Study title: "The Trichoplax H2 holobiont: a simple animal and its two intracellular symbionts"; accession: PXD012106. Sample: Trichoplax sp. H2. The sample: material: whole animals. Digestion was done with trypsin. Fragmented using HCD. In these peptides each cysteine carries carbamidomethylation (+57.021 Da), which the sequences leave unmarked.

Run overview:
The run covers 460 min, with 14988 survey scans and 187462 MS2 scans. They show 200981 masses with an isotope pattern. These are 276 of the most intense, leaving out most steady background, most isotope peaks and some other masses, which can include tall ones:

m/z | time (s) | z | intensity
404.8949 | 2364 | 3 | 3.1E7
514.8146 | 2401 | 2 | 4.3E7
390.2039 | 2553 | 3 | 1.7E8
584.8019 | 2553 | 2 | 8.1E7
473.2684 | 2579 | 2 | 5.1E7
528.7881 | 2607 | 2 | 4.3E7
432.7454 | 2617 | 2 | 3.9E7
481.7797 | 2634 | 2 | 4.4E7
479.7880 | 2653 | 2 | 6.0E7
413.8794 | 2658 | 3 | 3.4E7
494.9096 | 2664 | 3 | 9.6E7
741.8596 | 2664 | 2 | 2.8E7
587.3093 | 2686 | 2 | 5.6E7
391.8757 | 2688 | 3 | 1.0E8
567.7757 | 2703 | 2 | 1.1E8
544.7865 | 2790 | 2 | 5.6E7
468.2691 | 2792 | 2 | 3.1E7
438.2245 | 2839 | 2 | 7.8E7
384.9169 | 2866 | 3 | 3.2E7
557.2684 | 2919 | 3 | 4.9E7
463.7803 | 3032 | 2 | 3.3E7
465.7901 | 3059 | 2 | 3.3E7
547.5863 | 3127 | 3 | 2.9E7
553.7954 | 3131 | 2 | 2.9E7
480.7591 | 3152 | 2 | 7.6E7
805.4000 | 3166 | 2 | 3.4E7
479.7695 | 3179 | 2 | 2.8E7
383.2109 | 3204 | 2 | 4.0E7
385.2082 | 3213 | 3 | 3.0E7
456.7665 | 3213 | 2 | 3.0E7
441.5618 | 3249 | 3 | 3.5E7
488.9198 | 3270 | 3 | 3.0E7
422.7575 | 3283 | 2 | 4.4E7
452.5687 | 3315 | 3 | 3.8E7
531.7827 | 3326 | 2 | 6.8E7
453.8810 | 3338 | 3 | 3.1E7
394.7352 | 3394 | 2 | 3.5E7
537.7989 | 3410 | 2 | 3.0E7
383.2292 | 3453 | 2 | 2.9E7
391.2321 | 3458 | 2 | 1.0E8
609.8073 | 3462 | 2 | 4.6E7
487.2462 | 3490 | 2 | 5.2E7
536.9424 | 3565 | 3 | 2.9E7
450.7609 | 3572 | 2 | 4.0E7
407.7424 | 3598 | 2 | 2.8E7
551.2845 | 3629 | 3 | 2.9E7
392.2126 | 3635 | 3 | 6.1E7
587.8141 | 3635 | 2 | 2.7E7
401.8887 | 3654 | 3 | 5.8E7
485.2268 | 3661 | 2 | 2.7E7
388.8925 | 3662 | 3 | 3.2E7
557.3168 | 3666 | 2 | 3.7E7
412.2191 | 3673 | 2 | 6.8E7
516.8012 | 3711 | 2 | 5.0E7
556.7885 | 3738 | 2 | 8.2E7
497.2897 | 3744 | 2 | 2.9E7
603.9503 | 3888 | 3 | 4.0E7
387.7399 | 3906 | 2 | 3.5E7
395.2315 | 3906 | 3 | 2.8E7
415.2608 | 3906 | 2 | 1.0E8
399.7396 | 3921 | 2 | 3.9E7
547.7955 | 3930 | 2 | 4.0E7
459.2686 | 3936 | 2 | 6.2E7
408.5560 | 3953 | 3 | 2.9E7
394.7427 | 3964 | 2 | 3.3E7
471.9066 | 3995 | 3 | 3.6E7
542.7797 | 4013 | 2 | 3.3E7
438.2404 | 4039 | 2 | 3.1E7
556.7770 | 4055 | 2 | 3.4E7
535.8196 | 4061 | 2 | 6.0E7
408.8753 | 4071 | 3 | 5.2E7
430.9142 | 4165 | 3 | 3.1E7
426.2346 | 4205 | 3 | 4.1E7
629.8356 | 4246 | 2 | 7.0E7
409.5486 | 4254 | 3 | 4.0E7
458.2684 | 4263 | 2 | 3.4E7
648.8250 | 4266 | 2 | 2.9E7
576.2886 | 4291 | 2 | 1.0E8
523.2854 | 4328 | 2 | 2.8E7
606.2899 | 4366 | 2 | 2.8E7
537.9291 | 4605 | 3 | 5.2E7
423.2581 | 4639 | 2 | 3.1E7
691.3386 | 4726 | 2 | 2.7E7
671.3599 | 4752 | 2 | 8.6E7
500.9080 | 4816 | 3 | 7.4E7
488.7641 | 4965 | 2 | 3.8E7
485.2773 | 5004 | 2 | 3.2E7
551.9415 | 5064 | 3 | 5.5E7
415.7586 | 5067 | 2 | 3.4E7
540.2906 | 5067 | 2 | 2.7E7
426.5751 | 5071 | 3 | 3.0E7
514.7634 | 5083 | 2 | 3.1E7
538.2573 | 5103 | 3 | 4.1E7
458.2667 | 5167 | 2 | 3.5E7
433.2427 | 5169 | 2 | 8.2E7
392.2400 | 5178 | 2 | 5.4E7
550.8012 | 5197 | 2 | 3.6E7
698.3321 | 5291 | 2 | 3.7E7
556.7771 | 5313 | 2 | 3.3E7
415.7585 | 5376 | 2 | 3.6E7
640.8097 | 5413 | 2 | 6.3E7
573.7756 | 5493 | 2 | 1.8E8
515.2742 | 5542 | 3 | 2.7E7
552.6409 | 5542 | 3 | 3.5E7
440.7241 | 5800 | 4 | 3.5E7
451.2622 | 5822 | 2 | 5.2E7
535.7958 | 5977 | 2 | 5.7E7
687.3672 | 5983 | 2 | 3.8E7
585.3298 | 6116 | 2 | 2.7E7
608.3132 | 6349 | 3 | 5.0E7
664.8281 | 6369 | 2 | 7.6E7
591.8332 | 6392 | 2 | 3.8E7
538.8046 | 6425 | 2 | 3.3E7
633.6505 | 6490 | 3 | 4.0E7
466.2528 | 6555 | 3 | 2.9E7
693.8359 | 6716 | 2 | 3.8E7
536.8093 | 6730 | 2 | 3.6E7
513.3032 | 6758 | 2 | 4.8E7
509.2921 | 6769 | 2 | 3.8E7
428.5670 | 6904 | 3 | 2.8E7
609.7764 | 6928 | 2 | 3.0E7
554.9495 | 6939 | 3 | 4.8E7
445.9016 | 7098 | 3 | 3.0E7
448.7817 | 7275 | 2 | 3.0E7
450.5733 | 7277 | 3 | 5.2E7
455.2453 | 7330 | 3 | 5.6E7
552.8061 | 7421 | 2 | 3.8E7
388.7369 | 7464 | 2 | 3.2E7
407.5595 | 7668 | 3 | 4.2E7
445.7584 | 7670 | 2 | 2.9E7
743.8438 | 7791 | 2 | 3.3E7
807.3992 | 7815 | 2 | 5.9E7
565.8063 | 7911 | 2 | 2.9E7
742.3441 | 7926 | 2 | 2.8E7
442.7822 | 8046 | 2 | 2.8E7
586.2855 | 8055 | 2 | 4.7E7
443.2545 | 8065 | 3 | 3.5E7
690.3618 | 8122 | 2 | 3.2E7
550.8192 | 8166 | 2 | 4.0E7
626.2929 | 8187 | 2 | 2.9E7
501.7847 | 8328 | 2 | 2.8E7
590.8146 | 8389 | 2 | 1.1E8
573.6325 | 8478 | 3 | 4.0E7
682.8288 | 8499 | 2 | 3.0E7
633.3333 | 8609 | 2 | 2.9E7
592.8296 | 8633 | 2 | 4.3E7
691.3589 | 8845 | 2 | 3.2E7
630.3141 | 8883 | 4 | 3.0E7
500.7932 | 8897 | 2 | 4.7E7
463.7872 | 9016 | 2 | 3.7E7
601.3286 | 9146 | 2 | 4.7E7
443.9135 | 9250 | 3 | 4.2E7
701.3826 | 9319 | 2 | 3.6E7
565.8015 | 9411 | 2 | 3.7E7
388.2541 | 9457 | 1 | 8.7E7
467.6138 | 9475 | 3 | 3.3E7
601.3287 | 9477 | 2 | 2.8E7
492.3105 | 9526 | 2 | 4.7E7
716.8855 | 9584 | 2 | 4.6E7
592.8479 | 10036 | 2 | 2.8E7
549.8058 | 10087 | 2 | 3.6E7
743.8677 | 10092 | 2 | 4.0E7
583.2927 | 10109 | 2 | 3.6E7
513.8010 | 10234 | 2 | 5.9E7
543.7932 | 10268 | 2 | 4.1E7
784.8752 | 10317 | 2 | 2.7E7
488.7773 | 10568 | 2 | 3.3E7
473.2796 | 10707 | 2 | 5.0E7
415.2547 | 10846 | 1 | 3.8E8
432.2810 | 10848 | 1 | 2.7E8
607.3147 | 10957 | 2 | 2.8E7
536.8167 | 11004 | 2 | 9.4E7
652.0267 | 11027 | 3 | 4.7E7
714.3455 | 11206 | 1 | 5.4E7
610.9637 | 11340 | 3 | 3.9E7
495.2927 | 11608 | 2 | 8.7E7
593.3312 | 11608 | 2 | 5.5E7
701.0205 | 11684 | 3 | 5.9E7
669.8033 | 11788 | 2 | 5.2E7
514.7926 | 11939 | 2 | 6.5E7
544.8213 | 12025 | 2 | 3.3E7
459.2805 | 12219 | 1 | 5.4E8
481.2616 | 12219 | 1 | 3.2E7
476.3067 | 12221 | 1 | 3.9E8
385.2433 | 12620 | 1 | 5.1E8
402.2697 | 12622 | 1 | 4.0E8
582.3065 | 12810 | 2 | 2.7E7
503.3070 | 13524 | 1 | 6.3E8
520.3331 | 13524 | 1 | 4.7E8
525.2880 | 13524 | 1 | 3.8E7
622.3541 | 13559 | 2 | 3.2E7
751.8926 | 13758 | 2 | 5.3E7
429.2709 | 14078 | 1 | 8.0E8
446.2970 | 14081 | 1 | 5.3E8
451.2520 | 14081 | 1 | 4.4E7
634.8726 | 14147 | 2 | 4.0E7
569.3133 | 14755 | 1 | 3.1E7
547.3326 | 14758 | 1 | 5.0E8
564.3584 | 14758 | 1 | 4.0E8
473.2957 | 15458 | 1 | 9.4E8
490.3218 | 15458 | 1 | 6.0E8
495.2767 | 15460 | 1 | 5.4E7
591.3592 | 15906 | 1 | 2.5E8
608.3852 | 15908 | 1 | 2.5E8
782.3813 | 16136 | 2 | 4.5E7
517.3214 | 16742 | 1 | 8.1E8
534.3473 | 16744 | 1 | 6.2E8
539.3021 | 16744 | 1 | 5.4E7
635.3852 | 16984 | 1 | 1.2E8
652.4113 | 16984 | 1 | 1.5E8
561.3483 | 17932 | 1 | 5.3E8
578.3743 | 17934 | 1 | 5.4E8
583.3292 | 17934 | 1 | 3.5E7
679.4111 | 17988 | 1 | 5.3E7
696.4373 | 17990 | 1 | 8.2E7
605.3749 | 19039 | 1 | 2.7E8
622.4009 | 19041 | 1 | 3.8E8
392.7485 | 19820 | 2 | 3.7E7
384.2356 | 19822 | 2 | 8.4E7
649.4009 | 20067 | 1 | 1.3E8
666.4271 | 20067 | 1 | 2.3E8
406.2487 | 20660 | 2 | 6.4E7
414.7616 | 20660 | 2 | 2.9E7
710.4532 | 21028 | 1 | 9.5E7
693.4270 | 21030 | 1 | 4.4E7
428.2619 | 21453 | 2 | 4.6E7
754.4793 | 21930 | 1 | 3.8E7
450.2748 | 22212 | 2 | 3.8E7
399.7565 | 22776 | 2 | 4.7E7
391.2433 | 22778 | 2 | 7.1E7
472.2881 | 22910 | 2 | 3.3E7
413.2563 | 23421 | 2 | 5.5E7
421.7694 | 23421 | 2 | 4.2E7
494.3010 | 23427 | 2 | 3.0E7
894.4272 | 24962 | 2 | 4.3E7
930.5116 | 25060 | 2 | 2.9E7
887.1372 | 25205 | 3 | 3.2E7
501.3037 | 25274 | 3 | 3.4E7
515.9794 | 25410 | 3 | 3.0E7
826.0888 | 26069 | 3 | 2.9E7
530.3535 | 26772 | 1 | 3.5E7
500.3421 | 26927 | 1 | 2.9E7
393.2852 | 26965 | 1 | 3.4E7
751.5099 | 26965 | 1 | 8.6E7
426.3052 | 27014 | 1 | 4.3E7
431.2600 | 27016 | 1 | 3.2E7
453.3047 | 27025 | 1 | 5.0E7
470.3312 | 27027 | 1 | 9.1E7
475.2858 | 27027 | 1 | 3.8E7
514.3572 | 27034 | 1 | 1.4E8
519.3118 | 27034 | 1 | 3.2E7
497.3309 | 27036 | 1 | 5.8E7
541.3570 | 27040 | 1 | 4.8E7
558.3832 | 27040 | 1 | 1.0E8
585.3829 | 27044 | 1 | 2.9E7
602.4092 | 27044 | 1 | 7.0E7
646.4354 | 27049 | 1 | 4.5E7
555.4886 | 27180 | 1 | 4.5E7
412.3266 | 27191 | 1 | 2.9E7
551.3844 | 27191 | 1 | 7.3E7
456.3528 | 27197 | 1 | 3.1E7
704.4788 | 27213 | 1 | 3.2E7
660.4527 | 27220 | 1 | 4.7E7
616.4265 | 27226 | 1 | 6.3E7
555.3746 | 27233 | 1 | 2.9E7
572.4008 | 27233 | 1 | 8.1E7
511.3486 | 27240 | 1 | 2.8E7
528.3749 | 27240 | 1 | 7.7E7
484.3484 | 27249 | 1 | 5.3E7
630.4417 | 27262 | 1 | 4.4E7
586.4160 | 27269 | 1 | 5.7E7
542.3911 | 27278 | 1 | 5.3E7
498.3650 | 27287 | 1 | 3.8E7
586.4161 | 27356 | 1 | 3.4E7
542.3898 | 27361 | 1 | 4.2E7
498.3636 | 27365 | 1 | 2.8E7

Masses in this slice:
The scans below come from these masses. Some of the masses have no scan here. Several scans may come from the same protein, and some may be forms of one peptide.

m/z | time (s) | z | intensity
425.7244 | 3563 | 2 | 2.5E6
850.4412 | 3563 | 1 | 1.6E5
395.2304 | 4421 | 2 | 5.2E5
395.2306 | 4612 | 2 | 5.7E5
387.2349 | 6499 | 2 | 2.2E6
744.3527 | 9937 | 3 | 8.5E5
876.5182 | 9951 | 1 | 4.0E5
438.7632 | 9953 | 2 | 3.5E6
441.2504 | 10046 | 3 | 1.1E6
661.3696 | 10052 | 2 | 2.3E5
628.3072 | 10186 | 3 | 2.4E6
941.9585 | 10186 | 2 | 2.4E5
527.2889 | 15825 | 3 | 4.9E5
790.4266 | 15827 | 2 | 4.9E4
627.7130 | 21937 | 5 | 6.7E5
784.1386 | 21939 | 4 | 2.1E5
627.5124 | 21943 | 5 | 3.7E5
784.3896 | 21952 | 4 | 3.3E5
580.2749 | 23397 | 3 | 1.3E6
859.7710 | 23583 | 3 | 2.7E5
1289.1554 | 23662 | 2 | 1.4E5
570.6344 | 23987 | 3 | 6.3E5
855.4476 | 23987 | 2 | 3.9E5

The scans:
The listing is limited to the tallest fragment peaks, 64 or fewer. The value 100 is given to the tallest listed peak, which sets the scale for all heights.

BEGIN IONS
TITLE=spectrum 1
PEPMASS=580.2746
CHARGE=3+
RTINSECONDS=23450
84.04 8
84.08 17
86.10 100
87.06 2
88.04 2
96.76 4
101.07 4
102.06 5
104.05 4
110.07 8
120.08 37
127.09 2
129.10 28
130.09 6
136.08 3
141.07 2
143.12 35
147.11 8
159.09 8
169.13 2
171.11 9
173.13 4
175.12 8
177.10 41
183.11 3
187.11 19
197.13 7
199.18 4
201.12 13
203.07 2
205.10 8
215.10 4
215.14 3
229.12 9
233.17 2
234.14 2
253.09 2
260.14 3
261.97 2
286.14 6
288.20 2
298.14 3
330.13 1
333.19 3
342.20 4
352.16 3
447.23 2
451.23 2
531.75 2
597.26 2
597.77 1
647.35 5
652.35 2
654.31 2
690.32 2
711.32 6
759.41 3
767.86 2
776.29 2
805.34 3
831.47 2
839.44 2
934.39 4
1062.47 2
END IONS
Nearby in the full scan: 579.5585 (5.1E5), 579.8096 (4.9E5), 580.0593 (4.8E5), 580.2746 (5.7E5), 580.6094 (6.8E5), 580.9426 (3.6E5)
Sequences that fit:
* GFIDLMKEDNENWK [99%]
Protein: JmjC domain-containing protein (TRIADDRAFT_63974, B3RX21, Trichoplax adhaerens)
Identified fragments: Imm-E-H2O at 84.04 | Imm-K-NH3 at 84.08 | Imm-L/I at 86.10 | Imm-N at 87.06 | Imm-D at 88.04 | Imm-E at 102.06 | Imm-M at 104.05 | Imm-F at 120.08 | y1-H2O at 129.10 | y1-NH3 at 130.09 | y1 at 147.11 | Imm-W at 159.09 | a2 at 177.10 | internal ID-CO at 201.12 | b2 at 205.10 | internal ID at 229.12 | internal MK at 260.14 | y2 at 333.19 | internal IDL at 342.20 | y3 at 447.23 | y8^2+ at 531.75 | y9^2+ at 597.26 | y5 at 690.32 | y11^2+ at 711.32 | y12^2+ at 767.86 | y6 at 805.34 | y7 at 934.39 | y8 at 1062.47

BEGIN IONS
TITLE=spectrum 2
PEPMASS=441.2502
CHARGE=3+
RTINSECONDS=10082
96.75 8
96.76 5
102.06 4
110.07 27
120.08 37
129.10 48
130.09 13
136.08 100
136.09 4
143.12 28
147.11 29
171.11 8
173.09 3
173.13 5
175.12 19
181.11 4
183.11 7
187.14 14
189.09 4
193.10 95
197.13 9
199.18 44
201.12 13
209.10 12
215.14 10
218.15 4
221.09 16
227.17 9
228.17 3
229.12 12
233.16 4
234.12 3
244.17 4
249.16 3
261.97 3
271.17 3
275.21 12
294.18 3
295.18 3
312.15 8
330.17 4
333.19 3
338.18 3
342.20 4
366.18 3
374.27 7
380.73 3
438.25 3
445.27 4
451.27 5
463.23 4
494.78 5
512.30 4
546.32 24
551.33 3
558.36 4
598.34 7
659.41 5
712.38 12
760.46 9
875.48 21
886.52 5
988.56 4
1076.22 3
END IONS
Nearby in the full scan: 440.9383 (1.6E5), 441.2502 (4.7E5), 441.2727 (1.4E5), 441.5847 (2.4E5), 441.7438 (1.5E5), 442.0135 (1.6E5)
Sequences that fit:
* GYILDTLGDVKK [99%]
Protein: JmjC domain-containing protein (TRIADDRAFT_63974, B3RX21, Trichoplax adhaerens)
Identified fragments: y1-H2O at 129.10 | y1-NH3 at 130.09 | Imm-Y at 136.08 | internal LG-CO at 143.12 | y1 at 147.11 | internal LG at 171.11 | internal TL-CO at 187.14 | a2 at 193.10 | internal TL-H2O at 197.13 | internal IL-CO at 199.18 | internal LD-CO at 201.12 | internal TL at 215.14 | b2 at 221.09 | internal IL at 227.17 | internal VK at 228.17 | internal LD at 229.12 | y2 at 275.21 | internal LDT-H2O at 312.15 | internal LDT at 330.17 | internal ILD at 342.20 | y3 at 374.27 | y7^2+ at 380.73 | y8^2+ at 438.25 | y9^2+ at 494.78 | y5 at 546.32 | y10^2+ at 551.33 | y6 at 659.41 | y7 at 760.46 | y8 at 875.48 | y9 at 988.56

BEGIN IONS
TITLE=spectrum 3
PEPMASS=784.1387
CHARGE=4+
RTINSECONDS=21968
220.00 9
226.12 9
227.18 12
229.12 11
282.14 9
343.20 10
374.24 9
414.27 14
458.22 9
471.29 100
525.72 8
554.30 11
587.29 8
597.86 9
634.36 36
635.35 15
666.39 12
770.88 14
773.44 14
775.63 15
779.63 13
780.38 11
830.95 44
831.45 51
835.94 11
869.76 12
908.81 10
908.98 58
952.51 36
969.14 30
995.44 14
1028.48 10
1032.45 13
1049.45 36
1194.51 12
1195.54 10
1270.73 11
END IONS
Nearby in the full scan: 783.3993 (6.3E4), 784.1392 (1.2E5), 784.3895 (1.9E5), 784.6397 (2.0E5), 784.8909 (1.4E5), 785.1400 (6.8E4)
Sequences that fit:
* EVAIDHEEGSYSGVDVDKVDLNKYPGLGK [90%]
Protein: JmjC domain-containing protein (TRIADDRAFT_63974, B3RX21, Trichoplax adhaerens)
Identified fragments: b2 at 229.12 | b3-H2O at 282.14 | internal VDK at 343.20 | y4 at 374.24 | internal DVDK at 458.22 | y5 at 471.29 | y15^3+ at 554.30 | y6 at 634.36 | y18^3+ at 635.35 | y12^2+ at 666.39 | y14^2+ at 773.44 | prec-H2O^4+ at 779.63 | y15^2+ at 830.95 | y15^2+ M+1 at 831.45 | y17^2+ at 908.98 | y18^2+ at 952.51 | y27^3+ at 969.14 | b10-H2O at 1049.45

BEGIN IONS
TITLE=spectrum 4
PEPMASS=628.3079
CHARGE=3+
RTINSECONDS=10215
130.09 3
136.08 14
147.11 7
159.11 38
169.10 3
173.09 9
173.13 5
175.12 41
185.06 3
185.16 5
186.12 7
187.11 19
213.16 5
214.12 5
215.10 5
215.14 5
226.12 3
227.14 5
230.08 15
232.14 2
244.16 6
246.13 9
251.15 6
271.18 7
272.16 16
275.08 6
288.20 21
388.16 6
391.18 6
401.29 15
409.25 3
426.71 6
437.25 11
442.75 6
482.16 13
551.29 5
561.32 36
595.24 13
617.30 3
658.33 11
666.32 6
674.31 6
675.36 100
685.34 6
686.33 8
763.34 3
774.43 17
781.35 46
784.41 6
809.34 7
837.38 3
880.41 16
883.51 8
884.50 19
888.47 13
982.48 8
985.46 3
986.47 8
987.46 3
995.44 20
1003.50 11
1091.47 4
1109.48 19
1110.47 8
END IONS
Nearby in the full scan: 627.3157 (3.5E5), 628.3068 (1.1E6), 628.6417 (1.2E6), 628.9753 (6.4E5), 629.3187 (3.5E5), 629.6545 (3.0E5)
Sequences that fit:
* SVLHNDDVDNVNCLIR [99%]
Protein: JmjC domain-containing protein (TRIADDRAFT_63974, B3RX21, Trichoplax adhaerens)
Identified fragments: a2 at 159.11 | b2-H2O at 169.10 | y1 at 175.12 | internal VL-CO at 185.16 | internal NV-CO at 186.12 | b2 at 187.11 | internal VL at 213.16 | internal NV at 214.12 | internal DV at 215.10 | internal ND at 230.08 | internal LH at 251.15 | y2-NH3 at 271.18 | internal NC at 275.08 | y2 at 288.20 | internal NCL at 388.16 | b7^2+ at 391.18 | y3 at 401.29 | a4 at 409.25 | b4 at 437.25 | internal HNDD at 482.16 | b5 at 551.29 | y4 at 561.32 | y5-NH3 at 658.33 | b6 at 666.32 | y5 at 675.36 | b7-H2O at 763.34 | y6 at 774.43 | b7 at 781.35 | b8 at 880.41 | y7 at 888.47 | y8-NH3 at 986.47 | b9 at 995.44 | y8 at 1003.50 | b10-H2O at 1091.47 | b10 at 1109.48

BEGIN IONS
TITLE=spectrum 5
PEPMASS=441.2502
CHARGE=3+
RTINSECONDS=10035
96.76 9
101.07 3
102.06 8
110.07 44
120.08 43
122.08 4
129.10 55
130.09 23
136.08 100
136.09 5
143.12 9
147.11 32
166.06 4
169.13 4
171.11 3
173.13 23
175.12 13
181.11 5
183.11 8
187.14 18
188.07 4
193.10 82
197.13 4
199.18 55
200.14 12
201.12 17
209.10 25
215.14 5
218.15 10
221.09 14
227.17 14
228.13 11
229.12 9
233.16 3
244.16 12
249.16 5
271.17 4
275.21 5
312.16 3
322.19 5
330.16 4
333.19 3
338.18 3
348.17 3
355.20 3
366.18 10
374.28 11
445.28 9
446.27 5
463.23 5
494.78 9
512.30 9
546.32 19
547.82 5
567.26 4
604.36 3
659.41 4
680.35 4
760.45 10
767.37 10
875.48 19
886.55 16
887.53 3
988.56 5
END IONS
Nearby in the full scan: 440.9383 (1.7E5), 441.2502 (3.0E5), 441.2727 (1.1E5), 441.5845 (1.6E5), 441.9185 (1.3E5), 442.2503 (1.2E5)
The same precursor as scan 2. The peaks in common include scan 2's y2, y3, y5, y6, y7, y8, y9 and y9^2+.
Sequences that fit:
* GYILDTLGDVKK [99%]
Protein: JmjC domain-containing protein (TRIADDRAFT_63974, B3RX21, Trichoplax adhaerens)
Identified fragments: y1-H2O at 129.10 | y1-NH3 at 130.09 | Imm-Y at 136.08 | y1 at 147.11 | a2 at 193.10 | b2 at 221.09 | y2 at 275.21 | internal LDT-H2O at 312.16 | internal LDT at 330.16 | y3 at 374.28 | y9^2+ at 494.78 | y5 at 546.32 | y6 at 659.41 | y7 at 760.45 | y8 at 875.48 | y9 at 988.56

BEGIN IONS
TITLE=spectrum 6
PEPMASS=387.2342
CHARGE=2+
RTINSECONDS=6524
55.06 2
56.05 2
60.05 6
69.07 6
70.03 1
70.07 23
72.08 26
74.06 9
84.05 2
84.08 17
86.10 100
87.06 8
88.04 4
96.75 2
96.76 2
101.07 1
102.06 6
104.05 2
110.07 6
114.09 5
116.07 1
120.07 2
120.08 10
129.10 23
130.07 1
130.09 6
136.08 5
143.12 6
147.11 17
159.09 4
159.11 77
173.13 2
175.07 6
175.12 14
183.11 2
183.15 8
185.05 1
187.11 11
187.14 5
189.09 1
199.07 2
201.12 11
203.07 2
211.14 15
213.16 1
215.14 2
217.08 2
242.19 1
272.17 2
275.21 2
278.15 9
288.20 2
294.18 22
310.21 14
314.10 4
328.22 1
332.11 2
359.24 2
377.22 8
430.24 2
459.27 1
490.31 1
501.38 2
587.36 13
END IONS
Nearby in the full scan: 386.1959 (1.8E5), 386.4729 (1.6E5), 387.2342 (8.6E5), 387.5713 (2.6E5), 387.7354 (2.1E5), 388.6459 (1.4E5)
Sequences that fit:
* SVPLVMK [98%]
Protein: JmjC domain-containing protein (TRIADDRAFT_63974, B3RX21, Trichoplax adhaerens)
Identified fragments: a1 at 60.05 | Imm-P at 70.07 | Imm-V at 72.08 | Imm-K-NH3 at 84.08 | Imm-L/I at 86.10 | Imm-M at 104.05 | y1-H2O at 129.10 | y1-NH3 at 130.09 | y1 at 147.11 | a2 at 159.11 | internal PL-CO at 183.15 | b2 at 187.11 | internal PL at 211.14 | internal LV at 213.16 | y2 at 278.15 | y5^2+ at 294.18 | internal VPL at 310.21 | y3 at 377.22 | y4 at 490.31 | y5 at 587.36

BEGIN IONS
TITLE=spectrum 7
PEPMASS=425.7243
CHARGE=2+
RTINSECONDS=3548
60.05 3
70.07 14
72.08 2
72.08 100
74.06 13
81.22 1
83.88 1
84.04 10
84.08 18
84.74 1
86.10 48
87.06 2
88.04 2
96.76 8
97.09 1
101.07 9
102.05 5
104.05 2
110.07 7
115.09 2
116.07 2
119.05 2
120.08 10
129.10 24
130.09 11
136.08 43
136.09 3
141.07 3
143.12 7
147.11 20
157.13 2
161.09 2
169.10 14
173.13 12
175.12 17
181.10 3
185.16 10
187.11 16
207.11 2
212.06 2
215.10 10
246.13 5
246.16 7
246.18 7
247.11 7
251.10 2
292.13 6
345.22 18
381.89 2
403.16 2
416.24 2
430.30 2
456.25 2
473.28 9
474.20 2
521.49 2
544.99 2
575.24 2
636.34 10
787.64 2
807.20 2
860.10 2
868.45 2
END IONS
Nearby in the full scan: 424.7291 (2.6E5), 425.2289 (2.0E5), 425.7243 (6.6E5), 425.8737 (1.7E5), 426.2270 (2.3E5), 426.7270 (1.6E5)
Sequences that fit:
* VDYQVAR [98%]
Protein: JmjC domain-containing protein (TRIADDRAFT_63974, B3RX21, Trichoplax adhaerens)
Identified fragments: Imm-V at 72.08 | Imm-Q-NH3 at 84.04 | Imm-D at 88.04 | Imm-Q at 101.07 | Imm-Y at 136.08 | y1 at 175.12 | a2 at 187.11 | b2 at 215.10 | y2 at 246.16 | internal YQ at 292.13 | y3 at 345.22 | y4-NH3 at 456.25 | y4 at 473.28 | y5 at 636.34

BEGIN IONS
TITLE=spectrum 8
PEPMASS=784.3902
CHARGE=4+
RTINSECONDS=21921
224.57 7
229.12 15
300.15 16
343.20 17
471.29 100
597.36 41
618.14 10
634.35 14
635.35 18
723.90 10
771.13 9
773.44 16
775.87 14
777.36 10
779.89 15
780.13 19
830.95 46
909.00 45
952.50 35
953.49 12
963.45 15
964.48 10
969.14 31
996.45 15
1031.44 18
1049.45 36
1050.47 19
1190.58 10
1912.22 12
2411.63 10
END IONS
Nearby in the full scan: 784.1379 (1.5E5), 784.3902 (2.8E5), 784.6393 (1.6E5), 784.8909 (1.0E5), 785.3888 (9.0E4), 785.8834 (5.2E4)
Sequences that fit:
* EVAIDHEEGSYSGVDVDKVDLNKYPGLGK isolated at M+1 [90%]
Protein: JmjC domain-containing protein (TRIADDRAFT_63974, B3RX21, Trichoplax adhaerens)
Identified fragments: b2 at 229.12 | b3 at 300.15 | internal VDK at 343.20 | y5 at 471.29 | y6 at 634.35 | y18^3+ at 635.35 | y13^2+ at 723.90 | y14^2+ at 773.44 | prec-NH3^4+ at 779.89 | y15^2+ at 830.95 | y17^2+ at 909.00 | y18^2+ at 952.50 | y27^3+ at 969.14 | b10-H2O at 1049.45

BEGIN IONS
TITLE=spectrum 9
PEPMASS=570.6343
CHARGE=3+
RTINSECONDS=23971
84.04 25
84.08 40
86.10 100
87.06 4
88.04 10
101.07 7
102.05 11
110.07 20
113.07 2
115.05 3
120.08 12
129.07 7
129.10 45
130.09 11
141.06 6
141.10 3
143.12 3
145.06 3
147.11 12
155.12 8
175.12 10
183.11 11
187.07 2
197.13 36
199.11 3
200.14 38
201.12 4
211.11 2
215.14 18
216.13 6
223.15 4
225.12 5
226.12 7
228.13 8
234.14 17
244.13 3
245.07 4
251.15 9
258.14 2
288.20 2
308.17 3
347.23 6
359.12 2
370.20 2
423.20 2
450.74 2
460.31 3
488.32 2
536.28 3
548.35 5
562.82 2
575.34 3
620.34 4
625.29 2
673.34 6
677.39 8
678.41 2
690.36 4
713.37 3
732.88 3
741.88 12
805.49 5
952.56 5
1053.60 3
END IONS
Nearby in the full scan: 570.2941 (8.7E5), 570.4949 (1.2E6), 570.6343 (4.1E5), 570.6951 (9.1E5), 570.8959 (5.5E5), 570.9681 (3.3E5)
Sequences that fit:
* NLGGEDATFKEFLLR [99%]
Protein: JmjC domain-containing protein (TRIADDRAFT_63974, B3RX21, Trichoplax adhaerens)
Identified fragments: Imm-E-H2O at 84.04 | Imm-K-NH3 at 84.08 | Imm-L/I at 86.10 | a1 at 87.06 | Imm-D at 88.04 | Imm-E at 102.05 | Imm-F at 120.08 | y1 at 175.12 | a2 at 200.14 | b2-NH3 at 211.11 | b2 at 228.13 | y2 at 288.20 | internal GGED at 359.12 | y4 at 548.35 | y9^2+ at 562.82 | y10^2+ at 620.34 | y5 at 677.39 | y12^2+ at 713.37 | y13-H2O^2+ at 732.88 | y13^2+ at 741.88 | y6 at 805.49 | y7 at 952.56 | y8 at 1053.60

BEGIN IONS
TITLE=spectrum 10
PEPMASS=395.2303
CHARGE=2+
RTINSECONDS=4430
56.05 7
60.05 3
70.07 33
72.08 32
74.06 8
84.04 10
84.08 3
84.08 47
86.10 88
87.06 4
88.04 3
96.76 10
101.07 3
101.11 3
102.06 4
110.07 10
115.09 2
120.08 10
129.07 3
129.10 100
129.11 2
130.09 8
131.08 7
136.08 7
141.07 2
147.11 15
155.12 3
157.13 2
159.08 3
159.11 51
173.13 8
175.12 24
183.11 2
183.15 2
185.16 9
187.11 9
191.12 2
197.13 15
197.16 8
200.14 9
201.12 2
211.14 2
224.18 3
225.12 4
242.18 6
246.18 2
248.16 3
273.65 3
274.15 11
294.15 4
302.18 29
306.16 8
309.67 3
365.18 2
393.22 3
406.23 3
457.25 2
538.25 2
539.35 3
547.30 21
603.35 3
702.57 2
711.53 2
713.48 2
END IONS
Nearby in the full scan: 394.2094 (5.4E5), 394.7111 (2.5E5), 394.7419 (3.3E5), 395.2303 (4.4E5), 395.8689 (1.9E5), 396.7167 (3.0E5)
Against scan 6, the neutral mass is about 15.99 Da heavier. Shared peaks include scan 6's b2 and y1. Shifted by that mass, divided by the ion's charge: scan 6's y2 to 294.15, y3 to 393.22, y5 to 603.35, y5^2+ to 302.18.
Sequences that fit:
* SVPLVM(+15.99)K [90%]
Protein: JmjC domain-containing protein (TRIADDRAFT_63974, B3RX21, Trichoplax adhaerens)
Identified fragments: a1 at 60.05 | Imm-P at 70.07 | Imm-V at 72.08 | Imm-K-NH3 at 84.08 | Imm-L/I at 86.10 | Imm-K at 101.11 | y1-H2O at 129.10 | y1-NH3 at 130.09 | y1 at 147.11 | a2 at 159.11 | internal PL-CO at 183.15 | b2 at 187.11 | internal VP at 197.13 | internal PL at 211.14 | y2 at 294.15 | y5^2+ at 302.18 | y3 at 393.22 | internal PLVM(+15.99) at 457.25 | y5-CH4SO at 539.35 | y5 at 603.35

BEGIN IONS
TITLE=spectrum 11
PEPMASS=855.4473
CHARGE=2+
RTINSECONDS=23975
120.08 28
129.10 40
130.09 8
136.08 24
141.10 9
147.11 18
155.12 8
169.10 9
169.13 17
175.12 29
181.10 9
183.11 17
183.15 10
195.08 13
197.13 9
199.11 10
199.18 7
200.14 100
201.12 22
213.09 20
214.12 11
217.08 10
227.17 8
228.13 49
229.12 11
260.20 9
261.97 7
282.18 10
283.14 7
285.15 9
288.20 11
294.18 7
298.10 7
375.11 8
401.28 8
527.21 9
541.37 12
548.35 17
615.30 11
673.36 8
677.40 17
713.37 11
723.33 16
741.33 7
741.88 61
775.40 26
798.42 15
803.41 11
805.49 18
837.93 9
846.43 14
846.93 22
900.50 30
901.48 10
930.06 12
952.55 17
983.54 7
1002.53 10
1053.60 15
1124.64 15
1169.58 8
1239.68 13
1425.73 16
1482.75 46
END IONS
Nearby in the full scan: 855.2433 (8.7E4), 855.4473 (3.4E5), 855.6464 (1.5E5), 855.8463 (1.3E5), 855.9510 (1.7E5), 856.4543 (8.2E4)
The same neutral mass as scan 9, at another charge and at about the same time. Recurring here: scan 9's y2, y4, y5, y6, y7, y8, y12^2+ and y13^2+.
Sequences that fit:
* NLGGEDATFKEFLLR [99%]
Protein: JmjC domain-containing protein (TRIADDRAFT_63974, B3RX21, Trichoplax adhaerens)
Identified fragments: Imm-F at 120.08 | y1 at 175.12 | internal LL-CO at 199.18 | a2 at 200.14 | internal LL at 227.17 | b2 at 228.13 | b3 at 285.15 | y2 at 288.20 | y3 at 401.28 | y4 at 548.35 | y5 at 677.40 | y12^2+ at 713.37 | y13^2+ at 741.88 | y14^2+ at 798.42 | y6 at 805.49 | prec-H2O^2+ at 846.43 | prec-NH3^2+ at 846.93 | y7 at 952.55 | y8 at 1053.60 | y9 at 1124.64 | y10 at 1239.68 | y12 at 1425.73 | y13 at 1482.75

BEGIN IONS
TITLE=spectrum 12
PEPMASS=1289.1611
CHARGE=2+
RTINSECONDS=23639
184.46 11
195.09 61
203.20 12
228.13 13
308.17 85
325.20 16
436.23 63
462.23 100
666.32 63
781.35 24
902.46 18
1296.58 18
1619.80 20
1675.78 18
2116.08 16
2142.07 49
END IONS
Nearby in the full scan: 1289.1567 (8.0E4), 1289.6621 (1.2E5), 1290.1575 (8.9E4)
Sequences that fit:
* GHLQPLGQAGPLIESAQVDGFPSMK [90%]
Protein: JmjC domain-containing protein (TRIADDRAFT_63974, B3RX21, Trichoplax adhaerens)
Identified fragments: b2 at 195.09 | internal QV at 228.13 | b3 at 308.17 | b4 at 436.23 | y4 at 462.23 | y6 at 666.32 | y7 at 781.35 | b21 at 2116.08 | y21 at 2142.07

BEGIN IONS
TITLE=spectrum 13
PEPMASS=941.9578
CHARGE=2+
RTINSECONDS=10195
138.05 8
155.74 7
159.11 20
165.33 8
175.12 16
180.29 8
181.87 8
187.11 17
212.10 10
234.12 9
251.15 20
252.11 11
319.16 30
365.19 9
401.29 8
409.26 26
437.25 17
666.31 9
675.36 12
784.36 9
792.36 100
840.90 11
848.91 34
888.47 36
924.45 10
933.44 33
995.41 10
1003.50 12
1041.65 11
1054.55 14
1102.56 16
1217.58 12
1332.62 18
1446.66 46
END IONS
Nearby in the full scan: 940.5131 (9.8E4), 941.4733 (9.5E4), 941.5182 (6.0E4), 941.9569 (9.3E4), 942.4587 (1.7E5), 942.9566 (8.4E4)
The same neutral mass as scan 4, at another charge and at about the same time. The peaks in common include that scan's b2, b4, b6, y1, y3, y5, y7 and y8.
Sequences that fit:
* SVLHNDDVDNVNCLIR [99%]
Protein: JmjC domain-containing protein (TRIADDRAFT_63974, B3RX21, Trichoplax adhaerens)
Identified fragments: a2 at 159.11 | y1 at 175.12 | b2 at 187.11 | internal LH at 251.15 | internal HN at 252.11 | internal LHN at 365.19 | y3 at 401.29 | a4 at 409.26 | b4 at 437.25 | b6 at 666.31 | y5 at 675.36 | y13^2+ at 792.36 | y14^2+ at 848.91 | y7 at 888.47 | prec-NH3^2+ at 933.44 | y8 at 1003.50 | y9 at 1102.56 | y10 at 1217.58 | y11 at 1332.62 | y12 at 1446.66

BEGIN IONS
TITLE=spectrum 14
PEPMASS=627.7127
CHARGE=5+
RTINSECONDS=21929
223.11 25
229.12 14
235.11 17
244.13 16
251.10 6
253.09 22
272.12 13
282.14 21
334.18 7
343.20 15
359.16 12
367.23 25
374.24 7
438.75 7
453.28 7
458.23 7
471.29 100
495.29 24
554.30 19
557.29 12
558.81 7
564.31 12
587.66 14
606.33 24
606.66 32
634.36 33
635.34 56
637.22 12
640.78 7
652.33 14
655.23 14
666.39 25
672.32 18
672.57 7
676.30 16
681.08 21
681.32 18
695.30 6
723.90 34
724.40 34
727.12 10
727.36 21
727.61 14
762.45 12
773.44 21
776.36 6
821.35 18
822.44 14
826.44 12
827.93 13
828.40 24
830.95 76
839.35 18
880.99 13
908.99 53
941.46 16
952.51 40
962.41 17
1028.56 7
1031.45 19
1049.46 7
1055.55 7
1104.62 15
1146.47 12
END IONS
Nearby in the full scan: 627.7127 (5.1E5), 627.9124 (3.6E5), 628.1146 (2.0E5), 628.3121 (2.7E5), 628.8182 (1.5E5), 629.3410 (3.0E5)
Sequences that fit:
* EVAIDHEEGSYSGVDVDKVDLNKYPGLGK isolated at M+1 [99%]
Protein: JmjC domain-containing protein (TRIADDRAFT_63974, B3RX21, Trichoplax adhaerens)
Identified fragments: internal SY-CO at 223.11 | b2 at 229.12 | internal DK at 244.13 | internal SY at 251.10 | internal DH at 253.09 | internal GVD at 272.12 | b3-H2O at 282.14 | internal VDK at 343.20 | internal SGVD at 359.16 | y4 at 374.24 | y8^2+ at 438.75 | internal DVDK at 458.23 | y5 at 471.29 | y9^2+ at 495.29 | y15^3+ at 554.30 | y17^3+ at 606.33 | y17^3+ M+1 at 606.66 | y6 at 634.36 | y18^3+ at 635.34 | y12^2+ at 666.39 | y13^2+ at 723.90 | y13^2+ M+1 at 724.40 | y7 at 762.45 | y14^2+ at 773.44 | b7-H2O at 776.36 | y15-NH3^2+ at 822.44 | y15^2+ at 830.95 | y17^2+ at 908.99 | y18^2+ at 952.51 | b10-H2O at 1049.46 | y10 at 1104.62

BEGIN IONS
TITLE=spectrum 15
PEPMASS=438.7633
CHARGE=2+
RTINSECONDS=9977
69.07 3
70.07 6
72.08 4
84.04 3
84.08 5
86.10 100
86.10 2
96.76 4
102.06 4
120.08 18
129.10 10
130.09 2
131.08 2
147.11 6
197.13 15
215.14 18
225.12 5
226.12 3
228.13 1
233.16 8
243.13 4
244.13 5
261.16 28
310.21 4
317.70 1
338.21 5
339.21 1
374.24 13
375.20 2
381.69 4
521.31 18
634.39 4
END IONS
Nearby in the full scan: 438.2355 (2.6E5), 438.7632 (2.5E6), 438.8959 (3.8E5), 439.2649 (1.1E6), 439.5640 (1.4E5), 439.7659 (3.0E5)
Sequences that fit:
* ELIFINK [99%]
Protein: JmjC domain-containing protein (TRIADDRAFT_63974, B3RX21, Trichoplax adhaerens)
Identified fragments: Imm-E-H2O at 84.04 | Imm-K-NH3 at 84.08 | Imm-L/I at 86.10 | a1 at 102.06 | Imm-F at 120.08 | y1-H2O at 129.10 | y1-NH3 at 130.09 | y1 at 147.11 | a2 at 215.14 | b2-H2O at 225.12 | internal IN at 228.13 | b2 at 243.13 | y2-NH3 at 244.13 | y2 at 261.16 | y5^2+ at 317.70 | b3-H2O at 338.21 | y3 at 374.24 | internal FIN at 375.20 | y4 at 521.31 | y5 at 634.39

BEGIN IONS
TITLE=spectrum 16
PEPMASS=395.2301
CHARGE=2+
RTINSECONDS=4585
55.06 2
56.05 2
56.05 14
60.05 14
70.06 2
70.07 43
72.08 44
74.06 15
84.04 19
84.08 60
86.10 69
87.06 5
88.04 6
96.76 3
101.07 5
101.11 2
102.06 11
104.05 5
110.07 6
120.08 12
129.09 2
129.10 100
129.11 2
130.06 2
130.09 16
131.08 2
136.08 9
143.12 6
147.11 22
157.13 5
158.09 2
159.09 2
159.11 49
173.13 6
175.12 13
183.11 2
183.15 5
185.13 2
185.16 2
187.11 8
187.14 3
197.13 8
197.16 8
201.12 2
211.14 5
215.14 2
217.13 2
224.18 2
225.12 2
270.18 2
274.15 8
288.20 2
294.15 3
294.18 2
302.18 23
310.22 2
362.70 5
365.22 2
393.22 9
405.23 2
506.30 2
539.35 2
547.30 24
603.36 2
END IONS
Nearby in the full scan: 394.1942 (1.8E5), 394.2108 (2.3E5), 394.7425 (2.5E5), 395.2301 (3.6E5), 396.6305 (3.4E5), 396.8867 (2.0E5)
The same precursor as scan 10, but 3 min later. Shared peaks include that scan's b2, y1, y2, y3, y5 and y5^2+.
Sequences that fit:
* SVPLVM(+15.99)K [99%]
Protein: JmjC domain-containing protein (TRIADDRAFT_63974, B3RX21, Trichoplax adhaerens)
Identified fragments: a1 at 60.05 | Imm-P at 70.07 | Imm-V at 72.08 | Imm-K-NH3 at 84.08 | Imm-L/I at 86.10 | Imm-K at 101.11 | Imm-M at 104.05 | y1-H2O at 129.10 | y1-NH3 at 130.09 | y1 at 147.11 | a2 at 159.11 | internal PL-CO at 183.15 | b2 at 187.11 | internal VP at 197.13 | internal PL at 211.14 | y5-CH4SO^2+ at 270.18 | y2 at 294.15 | y5^2+ at 302.18 | y3 at 393.22 | y4 at 506.30 | y5-CH4SO at 539.35 | y5 at 603.36

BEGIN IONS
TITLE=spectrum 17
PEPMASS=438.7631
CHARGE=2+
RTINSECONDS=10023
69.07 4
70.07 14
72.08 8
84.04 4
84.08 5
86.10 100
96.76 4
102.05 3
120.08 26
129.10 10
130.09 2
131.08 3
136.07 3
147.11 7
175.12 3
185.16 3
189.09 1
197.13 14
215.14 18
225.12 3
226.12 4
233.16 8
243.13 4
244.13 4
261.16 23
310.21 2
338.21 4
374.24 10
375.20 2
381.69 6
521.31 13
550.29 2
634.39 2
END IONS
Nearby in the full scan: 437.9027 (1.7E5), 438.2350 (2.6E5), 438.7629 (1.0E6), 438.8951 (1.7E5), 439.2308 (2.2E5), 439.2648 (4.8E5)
Same precursor as scan 15. Shared peaks include that scan's b2, y1, y2, y3, y4 and y5.
Sequences that fit:
* ELIFINK [99%]
Protein: JmjC domain-containing protein (TRIADDRAFT_63974, B3RX21, Trichoplax adhaerens)
Identified fragments: Imm-E-H2O at 84.04 | Imm-K-NH3 at 84.08 | Imm-L/I at 86.10 | a1 at 102.05 | Imm-F at 120.08 | y1-H2O at 129.10 | y1-NH3 at 130.09 | y1 at 147.11 | a2 at 215.14 | b2-H2O at 225.12 | b2 at 243.13 | y2-NH3 at 244.13 | y2 at 261.16 | b3-H2O at 338.21 | y3 at 374.24 | internal FIN at 375.20 | y4 at 521.31 | y5 at 634.39

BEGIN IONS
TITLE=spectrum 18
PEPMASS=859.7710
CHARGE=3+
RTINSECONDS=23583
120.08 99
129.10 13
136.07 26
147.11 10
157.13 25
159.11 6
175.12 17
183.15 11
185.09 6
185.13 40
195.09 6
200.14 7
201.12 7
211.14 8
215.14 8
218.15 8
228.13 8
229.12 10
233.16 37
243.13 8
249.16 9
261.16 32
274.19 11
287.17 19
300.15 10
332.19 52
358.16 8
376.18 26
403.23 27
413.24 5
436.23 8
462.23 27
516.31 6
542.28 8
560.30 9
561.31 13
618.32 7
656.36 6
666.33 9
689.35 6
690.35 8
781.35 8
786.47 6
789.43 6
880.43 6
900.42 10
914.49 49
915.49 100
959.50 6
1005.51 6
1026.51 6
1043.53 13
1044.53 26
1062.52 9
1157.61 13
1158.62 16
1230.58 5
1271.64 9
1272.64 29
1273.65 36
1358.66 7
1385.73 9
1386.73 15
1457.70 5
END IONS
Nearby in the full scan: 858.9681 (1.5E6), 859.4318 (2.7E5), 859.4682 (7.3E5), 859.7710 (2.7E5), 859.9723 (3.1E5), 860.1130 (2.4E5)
The same neutral mass as scan 12, in a different charge state. Recurring here: scan 12's b2, b4, y4, y6 and y7.
Sequences that fit:
* GHLQPLGQAGPLIESAQVDGFPSMK [90%]
Protein: JmjC domain-containing protein (TRIADDRAFT_63974, B3RX21, Trichoplax adhaerens)
Identified fragments: Imm-F at 120.08 | y1-H2O at 129.10 | y1 at 147.11 | b2 at 195.09 | b4 at 436.23 | y4 at 462.23 | y6 at 666.33 | y7 at 781.35 | y8 at 880.43 | b10 at 959.50
Looks chimeric with: ALFIDLEPTVVDEVR (2+, m/z 858.47): y1 at 175.12 | b2 at 185.13 | y2 at 274.19 | b3 at 332.19 | y3 at 403.23 | b5 at 560.30 | y8 at 914.49 | y9 at 1043.53 | y11 at 1271.64

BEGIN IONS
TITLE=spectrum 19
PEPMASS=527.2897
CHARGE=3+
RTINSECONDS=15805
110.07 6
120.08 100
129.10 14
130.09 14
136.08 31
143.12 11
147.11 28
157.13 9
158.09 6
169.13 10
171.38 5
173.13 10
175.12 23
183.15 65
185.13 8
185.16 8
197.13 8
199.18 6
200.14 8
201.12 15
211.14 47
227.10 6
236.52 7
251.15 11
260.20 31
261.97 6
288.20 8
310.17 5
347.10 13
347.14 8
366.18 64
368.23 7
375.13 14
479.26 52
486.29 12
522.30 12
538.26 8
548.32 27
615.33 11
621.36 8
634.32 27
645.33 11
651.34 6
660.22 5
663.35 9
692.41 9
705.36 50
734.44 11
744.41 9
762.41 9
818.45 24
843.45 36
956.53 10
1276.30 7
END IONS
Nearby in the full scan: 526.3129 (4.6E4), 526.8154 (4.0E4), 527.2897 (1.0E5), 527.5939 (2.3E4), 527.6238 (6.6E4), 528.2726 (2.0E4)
Sequences that fit:
* DIHLPSVLACDVIK [99%]
Protein: JmjC domain-containing protein (TRIADDRAFT_63974, B3RX21, Trichoplax adhaerens)
Identified fragments: Imm-H at 110.07 | y1-H2O at 129.10 | y1-NH3 at 130.09 | y1 at 147.11 | a2 at 201.12 | y2 at 260.20 | internal ACD at 347.10 | b3 at 366.18 | internal CDV at 375.13 | b4 at 479.26 | y5 at 634.32 | b6-H2O at 645.33 | b6 at 663.35 | y6 at 705.36 | b7-H2O at 744.41 | b7 at 762.41 | y7 at 818.45

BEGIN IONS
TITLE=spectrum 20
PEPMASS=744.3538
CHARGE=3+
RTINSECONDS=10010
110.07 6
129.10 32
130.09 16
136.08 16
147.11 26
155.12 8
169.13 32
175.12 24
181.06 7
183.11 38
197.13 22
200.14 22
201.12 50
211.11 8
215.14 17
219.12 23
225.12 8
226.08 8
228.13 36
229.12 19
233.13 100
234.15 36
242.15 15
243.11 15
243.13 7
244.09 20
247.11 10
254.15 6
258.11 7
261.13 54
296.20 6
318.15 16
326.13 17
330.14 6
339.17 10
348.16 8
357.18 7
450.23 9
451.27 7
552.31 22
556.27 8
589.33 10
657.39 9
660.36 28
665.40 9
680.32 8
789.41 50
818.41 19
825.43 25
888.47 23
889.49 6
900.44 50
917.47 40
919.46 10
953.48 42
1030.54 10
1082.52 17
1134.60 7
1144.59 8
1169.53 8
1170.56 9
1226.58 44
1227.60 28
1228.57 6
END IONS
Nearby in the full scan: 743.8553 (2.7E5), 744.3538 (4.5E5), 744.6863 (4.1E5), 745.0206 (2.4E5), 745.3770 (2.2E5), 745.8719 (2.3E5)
Sequences that fit:
* EVDTNNDGEINIQEANQISK [90%]
Protein: JmjC domain-containing protein (TRIADDRAFT_63974, B3RX21, Trichoplax adhaerens)
Identified fragments: y1-H2O at 129.10 | y1-NH3 at 130.09 | y1 at 147.11 | a2 at 201.12 | b2-H2O at 211.11 | b2 at 229.12 | y2 at 234.15 | b3-H2O at 326.13 | internal EIN-H2O at 339.17 | internal EIN at 357.18 | y8-H2O^2+ at 450.23 | y5 at 589.33 | y6 at 660.36 | y7 at 789.41 | y8-NH3 at 900.44 | y8 at 917.47 | y9 at 1030.54 | y10 at 1144.59

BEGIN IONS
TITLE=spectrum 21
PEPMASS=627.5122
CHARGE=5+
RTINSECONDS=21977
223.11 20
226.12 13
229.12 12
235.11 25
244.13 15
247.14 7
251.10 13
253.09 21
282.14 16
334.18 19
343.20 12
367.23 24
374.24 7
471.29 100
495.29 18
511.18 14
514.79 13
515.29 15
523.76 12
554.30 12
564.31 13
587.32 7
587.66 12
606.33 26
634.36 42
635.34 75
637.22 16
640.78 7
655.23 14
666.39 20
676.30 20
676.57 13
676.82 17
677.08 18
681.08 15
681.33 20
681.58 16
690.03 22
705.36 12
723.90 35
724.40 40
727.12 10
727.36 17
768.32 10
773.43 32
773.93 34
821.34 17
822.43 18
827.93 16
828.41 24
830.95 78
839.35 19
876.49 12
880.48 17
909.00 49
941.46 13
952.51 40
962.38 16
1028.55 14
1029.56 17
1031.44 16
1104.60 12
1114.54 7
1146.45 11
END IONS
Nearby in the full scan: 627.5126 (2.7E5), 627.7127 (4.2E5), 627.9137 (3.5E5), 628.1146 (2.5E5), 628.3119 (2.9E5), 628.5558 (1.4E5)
The same neutral mass as scan 3, at another charge and at about the same time. The peaks in common include that scan's y6, y12^2+, y14^2+, y15^2+, y15^3+, y17^2+, y18^2+ and y18^3+.
Sequences that fit:
* EVAIDHEEGSYSGVDVDKVDLNKYPGLGK [99%]
Protein: JmjC domain-containing protein (TRIADDRAFT_63974, B3RX21, Trichoplax adhaerens)
Identified fragments: internal SY-CO at 223.11 | b2 at 229.12 | internal DK at 244.13 | internal SY at 251.10 | internal DH at 253.09 | b3-H2O at 282.14 | internal VDK at 343.20 | y4 at 374.24 | y5 at 471.29 | y9^2+ at 495.29 | internal DHEE at 511.18 | y15^3+ at 554.30 | y16^3+ at 587.32 | y16^3+ M+1 at 587.66 | y17^3+ at 606.33 | y6 at 634.36 | y18^3+ at 635.34 | y12^2+ at 666.39 | y13^2+ at 723.90 | y13^2+ M+1 at 724.40 | y14^2+ at 773.43 | y14^2+ M+1 at 773.93 | y15-NH3^2+ at 822.43 | y15^2+ at 830.95 | y8 at 876.49 | y16^2+ at 880.48 | y17^2+ at 909.00 | y18^2+ at 952.51 | y10 at 1104.60

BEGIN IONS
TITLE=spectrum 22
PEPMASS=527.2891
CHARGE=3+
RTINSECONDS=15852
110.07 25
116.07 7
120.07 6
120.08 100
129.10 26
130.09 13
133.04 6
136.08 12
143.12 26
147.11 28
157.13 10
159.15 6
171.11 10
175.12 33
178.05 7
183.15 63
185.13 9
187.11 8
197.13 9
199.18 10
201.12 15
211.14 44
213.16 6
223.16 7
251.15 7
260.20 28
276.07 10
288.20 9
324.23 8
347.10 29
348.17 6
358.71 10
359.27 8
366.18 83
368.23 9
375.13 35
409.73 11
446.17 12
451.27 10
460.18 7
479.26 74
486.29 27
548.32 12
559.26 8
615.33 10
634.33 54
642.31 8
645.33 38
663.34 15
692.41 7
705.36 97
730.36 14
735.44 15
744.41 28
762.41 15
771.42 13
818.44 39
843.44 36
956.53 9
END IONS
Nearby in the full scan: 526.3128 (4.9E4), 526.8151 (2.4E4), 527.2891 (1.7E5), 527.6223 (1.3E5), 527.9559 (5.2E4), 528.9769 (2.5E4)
Same precursor as scan 19. Recurring here: scan 19's b4, b6, b7, y1, y2, y5, y6 and y7.
Sequences that fit:
* DIHLPSVLACDVIK [99%]
Protein: JmjC domain-containing protein (TRIADDRAFT_63974, B3RX21, Trichoplax adhaerens)
Identified fragments: Imm-H at 110.07 | y1-H2O at 129.10 | y1-NH3 at 130.09 | Imm-C(cam) at 133.04 | y1 at 147.11 | internal LA-CO at 157.13 | internal LP-CO at 183.15 | internal LA at 185.13 | internal SV at 187.11 | a2 at 201.12 | internal LP at 211.14 | internal VL at 213.16 | internal IH-CO at 223.16 | internal IH at 251.15 | y2 at 260.20 | internal CD at 276.07 | internal ACD at 347.10 | b3-H2O at 348.17 | y3 at 359.27 | b3 at 366.18 | internal CDV at 375.13 | y7^2+ at 409.73 | internal ACDV at 446.17 | a4 at 451.27 | internal LACD at 460.18 | b4 at 479.26 | y5 at 634.33 | b6-H2O at 645.33 | b6 at 663.34 | y6 at 705.36 | b7-H2O at 744.41 | b7 at 762.41 | y7 at 818.44

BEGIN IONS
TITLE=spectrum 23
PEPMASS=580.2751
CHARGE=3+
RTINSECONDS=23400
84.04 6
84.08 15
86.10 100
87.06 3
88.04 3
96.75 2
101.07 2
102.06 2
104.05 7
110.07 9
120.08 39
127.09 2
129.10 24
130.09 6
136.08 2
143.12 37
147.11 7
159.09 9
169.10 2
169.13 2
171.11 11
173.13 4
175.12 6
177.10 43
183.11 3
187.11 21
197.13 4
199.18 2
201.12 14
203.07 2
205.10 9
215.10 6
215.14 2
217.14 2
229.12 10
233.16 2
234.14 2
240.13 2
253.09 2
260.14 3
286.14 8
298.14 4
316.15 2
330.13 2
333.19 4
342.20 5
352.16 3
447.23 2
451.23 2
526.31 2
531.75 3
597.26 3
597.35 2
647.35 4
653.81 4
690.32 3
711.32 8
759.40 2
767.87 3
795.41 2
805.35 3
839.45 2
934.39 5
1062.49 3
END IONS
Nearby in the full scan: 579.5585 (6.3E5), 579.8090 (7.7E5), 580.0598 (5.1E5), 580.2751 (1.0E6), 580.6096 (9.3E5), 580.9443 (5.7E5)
The same precursor as scan 1. The peaks in common include scan 1's y5, y6, y7, y8, y8^2+, y9^2+, y11^2+ and y12^2+.
Sequences that fit:
* GFIDLMKEDNENWK [99%]
Protein: JmjC domain-containing protein (TRIADDRAFT_63974, B3RX21, Trichoplax adhaerens)
Identified fragments: Imm-E-H2O at 84.04 | Imm-K-NH3 at 84.08 | Imm-L/I at 86.10 | Imm-N at 87.06 | Imm-D at 88.04 | Imm-E at 102.06 | Imm-M at 104.05 | Imm-F at 120.08 | y1-H2O at 129.10 | y1-NH3 at 130.09 | y1 at 147.11 | Imm-W at 159.09 | a2 at 177.10 | internal ID-CO at 201.12 | b2 at 205.10 | internal ID at 229.12 | internal MK at 260.14 | y2 at 333.19 | internal IDL at 342.20 | y3 at 447.23 | y8^2+ at 531.75 | y9^2+ at 597.26 | y10^2+ at 653.81 | y5 at 690.32 | y11^2+ at 711.32 | y12^2+ at 767.87 | y6 at 805.35 | y7 at 934.39 | y8 at 1062.49

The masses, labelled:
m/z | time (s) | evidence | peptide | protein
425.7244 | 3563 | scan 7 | VDYQVAR | JmjC domain-containing protein (B3RX21)
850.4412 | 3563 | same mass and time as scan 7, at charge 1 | VDYQVAR | JmjC domain-containing protein (B3RX21)
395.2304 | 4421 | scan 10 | SVPLVM(+15.99)K | JmjC domain-containing protein (B3RX21)
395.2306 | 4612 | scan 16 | SVPLVM(+15.99)K | JmjC domain-containing protein (B3RX21)
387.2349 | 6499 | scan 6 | SVPLVMK | JmjC domain-containing protein (B3RX21)
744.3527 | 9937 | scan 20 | EVDTNNDGEINIQEANQISK | JmjC domain-containing protein (B3RX21)
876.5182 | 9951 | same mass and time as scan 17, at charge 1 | ELIFINK | JmjC domain-containing protein (B3RX21)
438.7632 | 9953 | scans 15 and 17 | ELIFINK | JmjC domain-containing protein (B3RX21)
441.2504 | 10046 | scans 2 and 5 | GYILDTLGDVKK | JmjC domain-containing protein (B3RX21)
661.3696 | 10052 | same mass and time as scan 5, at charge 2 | GYILDTLGDVKK | JmjC domain-containing protein (B3RX21)
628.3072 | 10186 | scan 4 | SVLHNDDVDNVNCLIR | JmjC domain-containing protein (B3RX21)
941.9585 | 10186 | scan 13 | SVLHNDDVDNVNCLIR | JmjC domain-containing protein (B3RX21)
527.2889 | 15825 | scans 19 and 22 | DIHLPSVLACDVIK | JmjC domain-containing protein (B3RX21)
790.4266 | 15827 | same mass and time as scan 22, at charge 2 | DIHLPSVLACDVIK | JmjC domain-containing protein (B3RX21)
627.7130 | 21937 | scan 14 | EVAIDHEEGSYSGVDVDKVDLNKYPGLGK isolated at M+1 | JmjC domain-containing protein (B3RX21)
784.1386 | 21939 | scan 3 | EVAIDHEEGSYSGVDVDKVDLNKYPGLGK | JmjC domain-containing protein (B3RX21)
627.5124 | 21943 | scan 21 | EVAIDHEEGSYSGVDVDKVDLNKYPGLGK | JmjC domain-containing protein (B3RX21)
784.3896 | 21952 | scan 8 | EVAIDHEEGSYSGVDVDKVDLNKYPGLGK isolated at M+1 | JmjC domain-containing protein (B3RX21)
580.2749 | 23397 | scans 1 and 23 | GFIDLMKEDNENWK | JmjC domain-containing protein (B3RX21)
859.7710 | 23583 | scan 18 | GHLQPLGQAGPLIESAQVDGFPSMK | JmjC domain-containing protein (B3RX21)
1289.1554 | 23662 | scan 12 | GHLQPLGQAGPLIESAQVDGFPSMK | JmjC domain-containing protein (B3RX21)
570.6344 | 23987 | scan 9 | NLGGEDATFKEFLLR | JmjC domain-containing protein (B3RX21)
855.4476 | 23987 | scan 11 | NLGGEDATFKEFLLR | JmjC domain-containing protein (B3RX21)

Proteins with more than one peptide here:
- Scans 1, 2, 3, 4, 5, 6, 7, 8, 9, 10, 11, 12, 13, 14, 15, 16, 17, 18, 19, 20, 21, 22 and 23: 11 peptides of JmjC domain-containing protein (TRIADDRAFT_63974, B3RX21, Trichoplax adhaerens). These scans cover residues 23-47, 57-63, 102-116, 135-148, 163-178, 182-188, 193-228, 304-315, 320-333 and 350-369 of its 416 residues.